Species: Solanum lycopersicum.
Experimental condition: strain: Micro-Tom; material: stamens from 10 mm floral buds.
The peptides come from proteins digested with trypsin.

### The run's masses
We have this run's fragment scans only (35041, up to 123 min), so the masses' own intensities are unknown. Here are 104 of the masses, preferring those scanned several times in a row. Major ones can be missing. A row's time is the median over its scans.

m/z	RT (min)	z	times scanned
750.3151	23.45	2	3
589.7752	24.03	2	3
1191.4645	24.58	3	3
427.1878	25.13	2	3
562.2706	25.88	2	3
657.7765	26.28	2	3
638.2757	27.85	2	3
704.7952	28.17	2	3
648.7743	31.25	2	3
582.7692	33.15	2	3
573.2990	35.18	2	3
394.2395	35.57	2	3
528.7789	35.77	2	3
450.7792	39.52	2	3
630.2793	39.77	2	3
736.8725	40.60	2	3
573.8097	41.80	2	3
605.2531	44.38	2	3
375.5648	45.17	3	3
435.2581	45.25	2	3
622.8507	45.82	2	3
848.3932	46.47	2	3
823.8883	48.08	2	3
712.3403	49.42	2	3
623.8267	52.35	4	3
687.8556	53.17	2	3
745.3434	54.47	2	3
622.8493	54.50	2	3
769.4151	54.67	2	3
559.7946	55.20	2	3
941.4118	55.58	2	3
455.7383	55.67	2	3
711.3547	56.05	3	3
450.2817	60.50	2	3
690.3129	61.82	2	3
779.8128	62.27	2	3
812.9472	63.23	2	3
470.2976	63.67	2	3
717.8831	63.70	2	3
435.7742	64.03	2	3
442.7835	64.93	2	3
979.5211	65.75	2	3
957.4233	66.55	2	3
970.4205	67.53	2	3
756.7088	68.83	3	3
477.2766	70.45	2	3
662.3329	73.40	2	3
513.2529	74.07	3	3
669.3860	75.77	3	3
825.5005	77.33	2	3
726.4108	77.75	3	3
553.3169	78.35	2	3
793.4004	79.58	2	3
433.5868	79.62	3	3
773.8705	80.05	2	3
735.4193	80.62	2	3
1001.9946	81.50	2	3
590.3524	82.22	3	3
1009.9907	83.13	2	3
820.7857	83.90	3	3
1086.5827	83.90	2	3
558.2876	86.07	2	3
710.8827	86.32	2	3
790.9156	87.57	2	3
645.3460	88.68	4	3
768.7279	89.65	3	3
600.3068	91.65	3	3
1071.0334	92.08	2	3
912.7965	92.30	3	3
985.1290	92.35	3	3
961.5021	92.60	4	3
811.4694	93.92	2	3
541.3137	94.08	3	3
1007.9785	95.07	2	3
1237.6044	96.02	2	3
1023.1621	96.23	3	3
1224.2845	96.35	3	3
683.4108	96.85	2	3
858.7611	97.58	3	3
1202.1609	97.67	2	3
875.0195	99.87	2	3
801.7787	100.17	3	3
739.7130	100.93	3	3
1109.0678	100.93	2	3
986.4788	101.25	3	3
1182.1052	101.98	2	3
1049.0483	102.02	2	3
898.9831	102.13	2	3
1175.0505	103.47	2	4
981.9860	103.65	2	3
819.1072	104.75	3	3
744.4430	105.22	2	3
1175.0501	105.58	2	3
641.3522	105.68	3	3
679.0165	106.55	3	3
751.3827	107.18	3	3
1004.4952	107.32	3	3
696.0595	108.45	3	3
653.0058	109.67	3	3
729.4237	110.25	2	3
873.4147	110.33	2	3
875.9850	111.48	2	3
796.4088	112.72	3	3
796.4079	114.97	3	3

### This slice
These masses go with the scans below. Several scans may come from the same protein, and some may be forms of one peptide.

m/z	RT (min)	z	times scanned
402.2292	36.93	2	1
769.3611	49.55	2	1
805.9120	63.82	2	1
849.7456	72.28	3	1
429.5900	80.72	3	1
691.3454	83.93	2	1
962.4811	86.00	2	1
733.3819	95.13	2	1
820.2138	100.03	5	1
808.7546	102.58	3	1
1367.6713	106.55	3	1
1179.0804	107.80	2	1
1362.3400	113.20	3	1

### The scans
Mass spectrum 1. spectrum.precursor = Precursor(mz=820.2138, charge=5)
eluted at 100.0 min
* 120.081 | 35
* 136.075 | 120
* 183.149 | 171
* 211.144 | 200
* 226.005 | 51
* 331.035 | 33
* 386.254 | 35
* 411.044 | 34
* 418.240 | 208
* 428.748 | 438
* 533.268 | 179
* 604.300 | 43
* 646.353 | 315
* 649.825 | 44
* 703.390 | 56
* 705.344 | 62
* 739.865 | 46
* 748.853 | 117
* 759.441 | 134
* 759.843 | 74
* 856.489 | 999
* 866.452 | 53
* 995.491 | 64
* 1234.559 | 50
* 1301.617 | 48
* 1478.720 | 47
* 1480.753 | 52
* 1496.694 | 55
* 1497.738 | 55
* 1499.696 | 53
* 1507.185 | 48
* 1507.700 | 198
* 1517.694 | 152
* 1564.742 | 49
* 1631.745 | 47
Explained peaks: Imm-Y = 136.075, IP-CO internal = 183.149, IP internal = 211.144, y4 = 418.240, y8^2 = 428.748, y5 = 533.268, y6 = 646.353, b6 = 703.390, b12^2 = 705.344, b13^2 = 748.853, y7 = 759.441, y8 = 856.489, b7 = 866.452, b8 = 995.491, b13-H2O = 1478.720, b25^2 = 1507.185
First choice: TTLHHLYETQGQSPWYDNLC(+57.02)RPVTDLIPLIDSGVR with an M+2 precursor
Conf.: favoured, 75%
Runners-up: TTLHHLYETQGQSPWYDN(+0.98)LC(+57.02)RPVTDLIPLIDSGVR with an M+1 precursor - outside chance, 15%
Either deamidation, or the instrument picked a heavier isotope.
Source protein: Transaldolase (TAL, A0A494G8F6)

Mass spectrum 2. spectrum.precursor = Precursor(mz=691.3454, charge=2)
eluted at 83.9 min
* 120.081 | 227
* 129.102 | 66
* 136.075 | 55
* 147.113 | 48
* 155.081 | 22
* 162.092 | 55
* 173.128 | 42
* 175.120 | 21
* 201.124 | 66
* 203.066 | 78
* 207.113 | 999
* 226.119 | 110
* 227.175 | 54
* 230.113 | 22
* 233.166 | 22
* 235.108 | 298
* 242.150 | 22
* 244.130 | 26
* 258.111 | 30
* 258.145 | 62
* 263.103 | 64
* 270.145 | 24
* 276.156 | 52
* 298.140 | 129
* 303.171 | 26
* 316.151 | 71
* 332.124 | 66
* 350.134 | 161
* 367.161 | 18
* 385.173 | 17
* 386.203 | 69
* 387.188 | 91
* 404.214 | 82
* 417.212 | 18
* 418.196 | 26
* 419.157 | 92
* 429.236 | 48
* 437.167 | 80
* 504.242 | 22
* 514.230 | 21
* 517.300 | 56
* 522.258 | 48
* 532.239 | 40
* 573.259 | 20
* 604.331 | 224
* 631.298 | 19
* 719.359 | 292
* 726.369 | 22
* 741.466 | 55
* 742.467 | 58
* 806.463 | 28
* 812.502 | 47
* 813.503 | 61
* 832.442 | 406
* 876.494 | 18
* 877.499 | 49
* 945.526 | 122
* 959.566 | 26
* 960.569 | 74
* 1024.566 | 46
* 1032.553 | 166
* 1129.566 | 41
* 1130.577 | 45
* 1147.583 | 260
Explained peaks: Imm-F = 120.081, y1-H2O = 129.102, y1 = 147.113, SL-CO internal = 173.128, SL internal = 201.124, DS internal = 203.066, a2 = 207.113, LL internal = 227.175, QE-CO internal = 230.113, b2 = 235.108, LQ internal = 242.150, QE internal = 258.111, y2-H2O = 258.145, FD internal = 263.103, y2 = 276.156, DSL-H2O internal = 298.140, DSL internal = 316.151, b3-H2O = 332.124, b3 = 350.134, y3-H2O = 386.203, y3-NH3 = 387.188, y3 = 404.214, b4-H2O = 419.157, DSLL internal = 429.236, b4 = 437.167, y4 = 517.300, b5-H2O = 532.239, y5 = 604.331, y6 = 719.359, y7 = 832.442, y8 = 945.526, y9 = 1032.553, y10-H2O = 1129.566, y10-H2O iso1 = 1130.577, y10 = 1147.583
First choice: SFDSLLDSLQEK
Conf.: secure, 99%
Source protein: Transaldolase (TAL, A0A494G8F6)

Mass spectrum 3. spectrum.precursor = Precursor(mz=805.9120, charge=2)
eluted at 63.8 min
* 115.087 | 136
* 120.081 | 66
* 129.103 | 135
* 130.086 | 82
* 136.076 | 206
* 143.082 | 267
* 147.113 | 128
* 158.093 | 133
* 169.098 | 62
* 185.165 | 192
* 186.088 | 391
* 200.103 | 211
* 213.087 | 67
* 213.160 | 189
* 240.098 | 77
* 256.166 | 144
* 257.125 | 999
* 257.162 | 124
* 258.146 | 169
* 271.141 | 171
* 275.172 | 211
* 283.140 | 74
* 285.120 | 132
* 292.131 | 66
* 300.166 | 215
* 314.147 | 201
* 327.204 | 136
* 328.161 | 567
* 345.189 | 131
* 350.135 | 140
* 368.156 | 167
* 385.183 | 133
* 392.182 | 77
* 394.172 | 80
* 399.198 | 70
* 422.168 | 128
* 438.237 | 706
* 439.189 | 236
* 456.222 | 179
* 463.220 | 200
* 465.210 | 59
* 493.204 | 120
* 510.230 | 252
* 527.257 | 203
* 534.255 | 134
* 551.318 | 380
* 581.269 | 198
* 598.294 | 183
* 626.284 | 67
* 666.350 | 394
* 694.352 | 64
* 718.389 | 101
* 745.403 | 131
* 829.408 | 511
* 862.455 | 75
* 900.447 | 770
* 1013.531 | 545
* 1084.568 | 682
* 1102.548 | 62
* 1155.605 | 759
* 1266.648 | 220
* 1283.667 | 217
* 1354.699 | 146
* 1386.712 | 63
Explained peaks: a2 = 115.087, y1-H2O = 129.103, y1-NH3 = 130.086, Imm-Y = 136.076, b2 = 143.082, y1 = 147.113, AN-CO internal = 158.093, AN internal = 186.088, AQ internal = 200.103, b3-NH3 = 240.098, AAL internal = 256.166, b3 = 257.125, y2-H2O = 257.162, y2-NH3 = 258.146, AQA internal = 271.141, y2 = 275.172, YQ internal = 292.131, a4 = 300.166, NAQ internal = 314.147, AALA internal = 327.204, b4 = 328.161, AYD internal = 350.135, ANAQ internal = 385.183, YDL internal = 392.182, y3 = 438.237, b5-NH3 = 439.189, b5 = 456.222, LAYD internal = 463.220, b6-NH3 = 510.230, b6 = 527.257, y4 = 551.318, b7-NH3 = 581.269, b7 = 598.294, y5 = 666.350, b8-NH3 = 694.352, y6 = 829.408, y7 = 900.447, y8 = 1013.531, y9 = 1084.568, y10 = 1155.605, y11-NH3 = 1266.648, y11 = 1283.667, y12 = 1354.699
First choice: AANAQAALAYDLYQK
Conf.: secure, 99%
Source protein: Transaldolase (TAL, A0A494G8F6)

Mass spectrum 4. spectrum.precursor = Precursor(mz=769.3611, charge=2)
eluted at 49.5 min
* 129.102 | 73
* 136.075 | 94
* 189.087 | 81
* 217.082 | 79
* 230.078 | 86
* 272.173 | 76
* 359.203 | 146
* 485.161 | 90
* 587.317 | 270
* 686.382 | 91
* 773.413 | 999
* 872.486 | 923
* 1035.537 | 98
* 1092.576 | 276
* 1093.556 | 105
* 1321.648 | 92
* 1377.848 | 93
Explained peaks: Imm-Y = 136.075, a2 = 189.087, b2 = 217.082, DGG internal = 230.078, y2 = 272.173, y3 = 359.203, b6-H2O = 485.161, y5 = 587.317, y6 = 686.382, y7 = 773.413, y8 = 872.486, y9 = 1035.537, y10 = 1092.576, y13 = 1321.648
First choice: TDGGDGYVSVEVSPR
Conf.: secure, 99%
Source protein: Transaldolase (TAL, A0A494G8F6)

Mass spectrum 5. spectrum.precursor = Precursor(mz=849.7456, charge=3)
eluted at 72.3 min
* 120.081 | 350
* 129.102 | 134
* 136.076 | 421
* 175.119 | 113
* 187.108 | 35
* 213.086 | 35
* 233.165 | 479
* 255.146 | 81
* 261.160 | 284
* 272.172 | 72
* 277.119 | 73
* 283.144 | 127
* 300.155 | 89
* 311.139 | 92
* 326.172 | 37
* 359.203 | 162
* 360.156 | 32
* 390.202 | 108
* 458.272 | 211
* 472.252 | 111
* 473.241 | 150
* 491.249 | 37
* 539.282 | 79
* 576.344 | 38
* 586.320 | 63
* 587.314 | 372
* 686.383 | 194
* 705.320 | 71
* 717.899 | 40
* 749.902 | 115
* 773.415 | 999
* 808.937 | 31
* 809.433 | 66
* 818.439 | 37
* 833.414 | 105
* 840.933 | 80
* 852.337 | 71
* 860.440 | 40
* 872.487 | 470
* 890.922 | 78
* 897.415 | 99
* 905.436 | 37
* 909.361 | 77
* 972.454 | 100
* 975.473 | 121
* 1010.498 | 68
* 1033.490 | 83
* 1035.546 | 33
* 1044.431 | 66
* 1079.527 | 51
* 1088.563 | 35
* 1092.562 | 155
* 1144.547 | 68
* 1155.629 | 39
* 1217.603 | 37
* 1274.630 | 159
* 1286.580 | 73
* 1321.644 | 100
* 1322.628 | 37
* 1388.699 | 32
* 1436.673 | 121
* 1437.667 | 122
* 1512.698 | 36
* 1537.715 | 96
Compared with scan 4, this peptide measures about 1009.51 Da heavier. Shared peaks include that scan's y3, y5, y6, y7, y8, y9, y10 and y13.
Explained peaks: Imm-F = 120.081, Imm-Y = 136.076, y1 = 175.119, VS internal = 187.108, a2 = 233.165, y2-NH3 = 255.146, b2 = 261.160, y2 = 272.172, FE internal = 277.119, y3 = 359.203, b3 = 390.202, y4 = 458.272, b4-H2O = 473.241, b4 = 491.249, b5-H2O = 586.320, y5 = 587.314, y6 = 686.383, y7 = 773.415, y16^2 = 833.414, y8 = 872.487, y17^2 = 890.922, y18^2 = 972.454, y9 = 1035.546, y20^2 = 1079.527, y10 = 1092.562, y13 = 1321.644, b12-H2O = 1322.628, y14 = 1436.673, b13-H2O = 1437.667, b14 = 1512.698, y15 = 1537.715
First choice: LFETIYDKTDGGDGYVSVEVSPR
Conf.: secure, 99%
Source protein: Transaldolase (TAL, A0A494G8F6)
Probable co-eluting peptide: YFIGEIDSSTIPAER, charge 2, m/z 849.42; its peaks: b2 = 311.139, y4 = 472.252, y9 = 975.473, y10 = 1088.563, y11 = 1217.603, y12 = 1274.630

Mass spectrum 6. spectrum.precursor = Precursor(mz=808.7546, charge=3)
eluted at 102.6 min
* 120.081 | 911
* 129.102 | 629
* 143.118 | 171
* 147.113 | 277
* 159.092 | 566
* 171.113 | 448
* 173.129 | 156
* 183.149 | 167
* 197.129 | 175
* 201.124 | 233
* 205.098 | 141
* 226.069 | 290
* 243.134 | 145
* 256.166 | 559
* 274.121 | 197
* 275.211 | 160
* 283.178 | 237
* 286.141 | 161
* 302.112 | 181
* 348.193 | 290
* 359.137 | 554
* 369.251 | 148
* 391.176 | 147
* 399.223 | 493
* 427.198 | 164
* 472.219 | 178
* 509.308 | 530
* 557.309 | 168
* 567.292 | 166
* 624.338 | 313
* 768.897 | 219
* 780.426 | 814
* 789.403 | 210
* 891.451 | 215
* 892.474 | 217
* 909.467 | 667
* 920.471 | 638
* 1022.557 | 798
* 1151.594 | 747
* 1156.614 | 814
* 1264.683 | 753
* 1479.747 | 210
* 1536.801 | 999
Explained peaks: Imm-F = 120.081, y1-H2O = 129.102, a2 = 143.118, y1 = 147.113, Imm-W = 159.092, b2 = 171.113, GF internal = 205.098, LE internal = 243.134, DW-CO internal = 274.121, y2 = 275.211, GID internal = 286.141, DW internal = 302.112, DWG internal = 359.137, WGF internal = 391.176, b4 = 399.223, GIDW internal = 472.219, y4 = 509.308, b5-H2O = 567.292, y5 = 624.338, y14^2 = 768.897, y7 = 780.426, b7 = 789.403, y8-H2O = 891.451, y8 = 909.467, y17^2 = 920.471, y9 = 1022.557, y10 = 1151.594, y11 = 1264.683, y13 = 1479.747, y14 = 1536.801
First choice: LGIDWGFVGSQLELEGVDSFKK
Conf.: secure, 99%
Source protein: Transaldolase (TAL, A0A494G8F6)

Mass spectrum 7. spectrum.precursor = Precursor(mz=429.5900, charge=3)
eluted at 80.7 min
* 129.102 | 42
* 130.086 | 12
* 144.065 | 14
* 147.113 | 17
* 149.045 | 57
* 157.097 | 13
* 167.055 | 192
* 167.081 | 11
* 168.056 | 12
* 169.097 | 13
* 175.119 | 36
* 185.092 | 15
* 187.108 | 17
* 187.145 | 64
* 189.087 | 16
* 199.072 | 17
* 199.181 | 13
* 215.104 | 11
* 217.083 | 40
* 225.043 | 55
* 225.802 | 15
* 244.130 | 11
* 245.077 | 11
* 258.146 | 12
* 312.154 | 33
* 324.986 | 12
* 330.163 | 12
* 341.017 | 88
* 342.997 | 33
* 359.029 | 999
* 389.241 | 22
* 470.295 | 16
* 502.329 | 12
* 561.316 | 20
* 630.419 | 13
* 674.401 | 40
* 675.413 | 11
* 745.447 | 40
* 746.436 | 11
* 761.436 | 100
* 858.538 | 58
Explained peaks: y1-H2O = 129.102, y1-NH3 = 130.086, y1 = 147.113, a2 = 187.108, b2 = 215.104, y2-H2O = 258.146, y3 = 389.241, y4 = 502.329, y5 = 630.419, y6 = 745.447, y7 = 858.538
First choice: VDTLIDKLLEK
Conf.: probable, 90%
Source protein: Transaldolase (TAL, A0A494G8F6)

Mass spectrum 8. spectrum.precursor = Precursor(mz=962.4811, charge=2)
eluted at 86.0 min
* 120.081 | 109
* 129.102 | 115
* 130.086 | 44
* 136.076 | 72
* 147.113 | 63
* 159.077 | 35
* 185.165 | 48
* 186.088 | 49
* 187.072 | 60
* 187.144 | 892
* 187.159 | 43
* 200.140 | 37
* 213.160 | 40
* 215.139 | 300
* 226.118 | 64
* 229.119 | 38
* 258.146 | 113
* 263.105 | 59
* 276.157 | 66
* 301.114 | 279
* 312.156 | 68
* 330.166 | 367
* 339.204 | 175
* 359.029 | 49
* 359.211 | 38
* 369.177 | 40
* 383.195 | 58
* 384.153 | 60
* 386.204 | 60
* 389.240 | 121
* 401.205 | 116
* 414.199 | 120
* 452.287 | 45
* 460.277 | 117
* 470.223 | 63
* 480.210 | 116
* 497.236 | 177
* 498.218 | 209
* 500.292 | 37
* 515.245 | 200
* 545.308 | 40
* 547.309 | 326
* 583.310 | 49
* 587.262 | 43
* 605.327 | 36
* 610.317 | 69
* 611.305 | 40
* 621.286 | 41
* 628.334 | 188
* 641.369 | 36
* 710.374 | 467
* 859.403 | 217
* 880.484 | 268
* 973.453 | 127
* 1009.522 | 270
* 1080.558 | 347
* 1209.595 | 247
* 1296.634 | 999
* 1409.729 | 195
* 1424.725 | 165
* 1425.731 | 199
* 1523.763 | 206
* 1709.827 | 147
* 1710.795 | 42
Explained peaks: y1-H2O = 129.102, y1-NH3 = 130.086, Imm-Y = 136.076, y1 = 147.113, SA internal = 159.077, AN internal = 186.088, DA internal = 187.072, a2 = 187.144, b2 = 215.139, ID internal = 229.119, y2-H2O = 258.146, y2 = 276.157, DAN internal = 301.114, b3-H2O = 312.156, b3 = 330.166, b4-H2O = 383.195, ANLS internal = 386.204, y3 = 389.240, b4 = 401.205, IDAN internal = 414.199, y4 = 460.277, b5-H2O = 497.236, b5-NH3 = 498.218, b5 = 515.245, y5 = 547.309, b6-H2O = 610.317, b6-NH3 = 611.305, b6 = 628.334, y6 = 710.374, y8 = 880.484, y9 = 1009.522, y10 = 1080.558, y11 = 1209.595, y12 = 1296.634, y13 = 1409.729, y14 = 1523.763, y16 = 1709.827
First choice: TIDANLSEAEGIYSALEK
Conf.: secure, 99%
Source protein: Transaldolase (TAL, A0A494G8F6)

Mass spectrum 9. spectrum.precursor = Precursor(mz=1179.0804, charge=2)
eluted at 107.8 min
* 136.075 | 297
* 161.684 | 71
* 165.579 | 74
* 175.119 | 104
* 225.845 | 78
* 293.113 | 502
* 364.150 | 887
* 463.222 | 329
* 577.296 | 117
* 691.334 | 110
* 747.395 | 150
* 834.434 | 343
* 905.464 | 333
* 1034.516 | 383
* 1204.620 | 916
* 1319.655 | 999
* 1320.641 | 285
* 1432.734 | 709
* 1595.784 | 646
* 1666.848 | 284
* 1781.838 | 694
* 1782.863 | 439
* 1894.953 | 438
Explained peaks: Imm-Y = 136.075, y1 = 175.119, b2 = 293.113, b3 = 364.150, b4 = 463.222, y5 = 577.296, b6 = 691.334, y7 = 747.395, y8 = 834.434, y9 = 905.464, y10 = 1034.516, y12 = 1204.620, y13 = 1319.655, y14 = 1432.734, y15 = 1595.784, y16 = 1666.848, y17 = 1781.838, y18 = 1894.953
First choice: YEAVIDAYLDGLEASGLSDLSR
Conf.: secure, 99%
Source protein: Transaldolase (TAL, A0A494G8F6)

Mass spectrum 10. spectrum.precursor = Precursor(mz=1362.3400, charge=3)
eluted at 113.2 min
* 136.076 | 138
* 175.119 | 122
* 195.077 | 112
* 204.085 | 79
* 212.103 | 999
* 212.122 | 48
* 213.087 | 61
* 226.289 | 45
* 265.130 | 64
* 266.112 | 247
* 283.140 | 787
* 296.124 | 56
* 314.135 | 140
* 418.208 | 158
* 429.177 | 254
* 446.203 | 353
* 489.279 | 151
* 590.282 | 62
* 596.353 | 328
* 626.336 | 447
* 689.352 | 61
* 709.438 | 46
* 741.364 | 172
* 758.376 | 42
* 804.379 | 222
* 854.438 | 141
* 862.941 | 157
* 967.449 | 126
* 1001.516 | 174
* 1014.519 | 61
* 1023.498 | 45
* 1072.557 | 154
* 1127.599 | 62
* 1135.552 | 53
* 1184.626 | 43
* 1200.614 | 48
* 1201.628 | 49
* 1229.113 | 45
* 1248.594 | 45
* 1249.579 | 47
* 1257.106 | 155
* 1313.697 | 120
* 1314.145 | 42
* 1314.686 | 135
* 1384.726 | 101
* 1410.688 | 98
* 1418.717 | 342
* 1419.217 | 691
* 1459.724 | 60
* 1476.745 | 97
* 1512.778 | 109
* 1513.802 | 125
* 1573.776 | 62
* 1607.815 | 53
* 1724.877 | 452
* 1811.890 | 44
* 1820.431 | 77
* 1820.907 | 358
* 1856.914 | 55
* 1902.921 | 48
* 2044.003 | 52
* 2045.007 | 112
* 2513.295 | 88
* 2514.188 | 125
Explained peaks: Imm-Y = 136.076, y1 = 175.119, b2-NH3 = 195.077, b2 = 212.103, PD internal = 213.087, b3-H2O = 265.130, b3-NH3 = 266.112, b3 = 283.140, PDT-H2O internal = 296.124, PDT internal = 314.135, a4 = 418.208, b4-NH3 = 429.177, b4 = 446.203, y5 = 489.279, PDTLY internal = 590.282, y6 = 626.336, PDTLYV internal = 689.352, y7 = 741.364, y8 = 854.438, y16^2 = 862.941, y9 = 1001.516, y10 = 1072.557, y11 = 1200.614, y11 iso1 = 1201.628, y24-NH3^2 = 1248.594, b11 = 1249.579, y24^2 = 1257.106, y12 = 1313.697, y13 = 1384.726, y27^2 = 1418.717, y27^2 iso1 = 1419.217, b13 = 1459.724, y14 = 1512.778, y16 = 1724.877, y34-NH3^2 = 1811.890, y19 = 2044.003, y19 iso1 = 2045.007
First choice: NPAYPDTLYVDPLIGPDTVSTMPDQALQAFIDHGSVAR
Conf.: secure, 99%
Source protein: Transaldolase (TAL, A0A494G8F6)

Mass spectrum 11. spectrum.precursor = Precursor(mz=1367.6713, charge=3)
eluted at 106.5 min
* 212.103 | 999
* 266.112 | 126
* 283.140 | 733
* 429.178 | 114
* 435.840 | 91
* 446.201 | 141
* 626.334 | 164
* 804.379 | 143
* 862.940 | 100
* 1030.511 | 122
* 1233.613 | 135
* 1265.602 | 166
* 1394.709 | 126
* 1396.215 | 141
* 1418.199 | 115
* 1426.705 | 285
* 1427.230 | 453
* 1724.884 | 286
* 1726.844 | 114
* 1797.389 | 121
Against scan 10, this peptide measures about 15.99 Da heavier. Recurring here: scan 10's b2, b3, b4, y6, y16 and y16^2. Shifted by that mass, divided by the ion's charge: that scan's y27^2 to 1426.705.
Explained peaks: b2 = 212.103, b3-NH3 = 266.112, b3 = 283.140, b4-NH3 = 429.178, b4 = 446.201, y6 = 626.334, y16^2 = 862.940, y19^2 = 1030.511, y27-CH4SO^2 = 1394.709, y27-NH3^2 = 1418.199, y27^2 = 1426.705, y16 = 1724.884, b16 = 1726.844
First choice: NPAYPDTLYVDPLIGPDTVSTM(+15.99)PDQALQAFIDHGSVAR
Conf.: uncertain, 60%
Source protein: Transaldolase (TAL, A0A494G8F6), if the peptide is right

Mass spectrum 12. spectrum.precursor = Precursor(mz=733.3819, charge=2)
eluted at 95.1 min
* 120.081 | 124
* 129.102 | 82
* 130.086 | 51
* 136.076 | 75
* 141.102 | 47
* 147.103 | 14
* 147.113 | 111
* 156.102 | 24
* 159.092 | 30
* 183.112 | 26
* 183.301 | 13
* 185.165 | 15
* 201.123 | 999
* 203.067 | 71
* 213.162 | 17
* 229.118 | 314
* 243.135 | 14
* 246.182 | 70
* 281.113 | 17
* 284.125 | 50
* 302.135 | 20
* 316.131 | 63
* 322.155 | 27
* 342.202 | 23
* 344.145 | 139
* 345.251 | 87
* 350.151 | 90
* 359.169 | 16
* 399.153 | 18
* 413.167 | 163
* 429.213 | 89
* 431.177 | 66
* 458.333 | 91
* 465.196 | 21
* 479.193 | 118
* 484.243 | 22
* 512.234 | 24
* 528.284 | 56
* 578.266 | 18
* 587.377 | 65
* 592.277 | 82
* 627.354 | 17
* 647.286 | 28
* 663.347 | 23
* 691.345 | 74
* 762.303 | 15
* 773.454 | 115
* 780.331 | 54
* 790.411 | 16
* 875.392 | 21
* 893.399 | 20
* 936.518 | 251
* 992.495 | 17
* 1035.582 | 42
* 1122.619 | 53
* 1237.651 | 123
Explained peaks: y1-H2O = 129.102, y1-NH3 = 130.086, Imm-Y = 136.076, y1 = 147.113, Imm-W = 159.092, LV-CO internal = 185.165, a2 = 201.123, DS internal = 203.067, LV internal = 213.162, b2 = 229.118, EL internal = 243.135, y2 = 246.182, DSV-H2O internal = 284.125, DSV internal = 302.135, WE internal = 316.131, YW-CO internal = 322.155, ELV internal = 342.202, b3 = 344.145, y3 = 345.251, YW internal = 350.151, b4-H2O = 413.167, WEL internal = 429.213, b4 = 431.177, y4 = 458.333, DSVY internal = 465.196, YWE internal = 479.193, b5-H2O = 512.234, WELV internal = 528.284, y5 = 587.377, YWEL internal = 592.277, y6 = 773.454, y7 = 936.518, y8 = 1035.582, y9 = 1122.619, y10 = 1237.651
First choice: DIDSVYWELVVK
Conf.: secure, 99%
Source protein: Transaldolase (TAL, A0A494G8F6)

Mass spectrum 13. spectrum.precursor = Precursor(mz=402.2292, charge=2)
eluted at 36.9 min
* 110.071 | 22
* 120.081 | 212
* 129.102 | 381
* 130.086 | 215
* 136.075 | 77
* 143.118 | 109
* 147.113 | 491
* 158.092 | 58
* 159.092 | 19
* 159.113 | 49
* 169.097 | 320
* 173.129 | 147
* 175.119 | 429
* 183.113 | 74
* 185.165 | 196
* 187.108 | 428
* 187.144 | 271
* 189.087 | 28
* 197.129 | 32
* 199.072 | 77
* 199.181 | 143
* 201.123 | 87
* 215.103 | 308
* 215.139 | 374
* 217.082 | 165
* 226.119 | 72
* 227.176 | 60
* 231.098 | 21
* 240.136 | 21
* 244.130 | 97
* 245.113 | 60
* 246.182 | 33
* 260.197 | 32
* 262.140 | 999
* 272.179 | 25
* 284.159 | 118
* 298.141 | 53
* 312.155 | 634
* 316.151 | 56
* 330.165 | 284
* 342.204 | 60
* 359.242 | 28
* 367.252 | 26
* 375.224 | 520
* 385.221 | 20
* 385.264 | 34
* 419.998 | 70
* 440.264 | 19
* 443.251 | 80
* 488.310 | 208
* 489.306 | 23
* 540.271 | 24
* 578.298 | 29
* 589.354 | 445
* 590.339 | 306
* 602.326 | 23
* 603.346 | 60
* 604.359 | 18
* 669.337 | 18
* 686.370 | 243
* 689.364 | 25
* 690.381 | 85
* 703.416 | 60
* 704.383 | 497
Compared with scan 7, this peptide measures about 483.30 Da lighter. The peaks in common include scan 7's b2 and y1. Moved by the same mass: that scan's y6 to 262.140 (y2 here), y7 to 375.224 (y3 here).
Explained peaks: y1-H2O = 129.102, y1-NH3 = 130.086, y1 = 147.113, a2 = 187.108, TL-CO internal = 187.144, DT-CO internal = 189.087, TL-H2O internal = 197.129, DT-H2O internal = 199.072, LI-CO internal = 199.181, b2 = 215.103, TL internal = 215.139, DT internal = 217.082, LI internal = 227.176, y2-H2O = 244.130, y2-NH3 = 245.113, y2 = 262.140, b3-H2O = 298.141, DTL-H2O internal = 312.155, b3 = 316.151, DTL internal = 330.165, LID internal = 342.204, y3 = 375.224, DTLI internal = 443.251, y4 = 488.310, y5 = 589.354, y6-H2O = 686.370, y6 = 704.383
First choice: VDTLIDK
Conf.: secure, 99%
Source protein: Transaldolase (TAL, A0A494G8F6)

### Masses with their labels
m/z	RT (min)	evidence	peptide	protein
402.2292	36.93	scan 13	VDTLIDK	TAL
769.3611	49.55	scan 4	TDGGDGYVSVEVSPR	TAL
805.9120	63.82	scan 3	AANAQAALAYDLYQK	TAL
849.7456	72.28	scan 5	LFETIYDKTDGGDGYVSVEVSPR	TAL
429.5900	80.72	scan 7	VDTLIDKLLEK	TAL
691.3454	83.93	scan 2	SFDSLLDSLQEK	TAL
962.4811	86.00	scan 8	TIDANLSEAEGIYSALEK	TAL
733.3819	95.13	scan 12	DIDSVYWELVVK	TAL
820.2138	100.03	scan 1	TTLHHLYETQGQSPWYDNLC(+57.02)RPVTDLIPLIDSGVR with an M+2 precursor (uncertain)	TAL
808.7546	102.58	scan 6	LGIDWGFVGSQLELEGVDSFKK	TAL
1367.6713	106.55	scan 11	NPAYPDTLYVDPLIGPDTVSTM(+15.99)PDQALQAFIDHGSVAR (uncertain)	TAL, if the peptide is right
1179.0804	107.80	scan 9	YEAVIDAYLDGLEASGLSDLSR	TAL
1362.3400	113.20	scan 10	NPAYPDTLYVDPLIGPDTVSTMPDQALQAFIDHGSVAR	TAL

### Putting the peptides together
- Scans 1, 2, 3, 4, 5, 6, 7, 8, 9, 10, 12 and 13: 12 peptides of Transaldolase (TAL, A0A494G8F6). These scans cover residues 74-108, 140-151, 159-181, 240-261, 273-283, 296-310 and 339-428 of its 437 residues. Scan 11 may belong here too.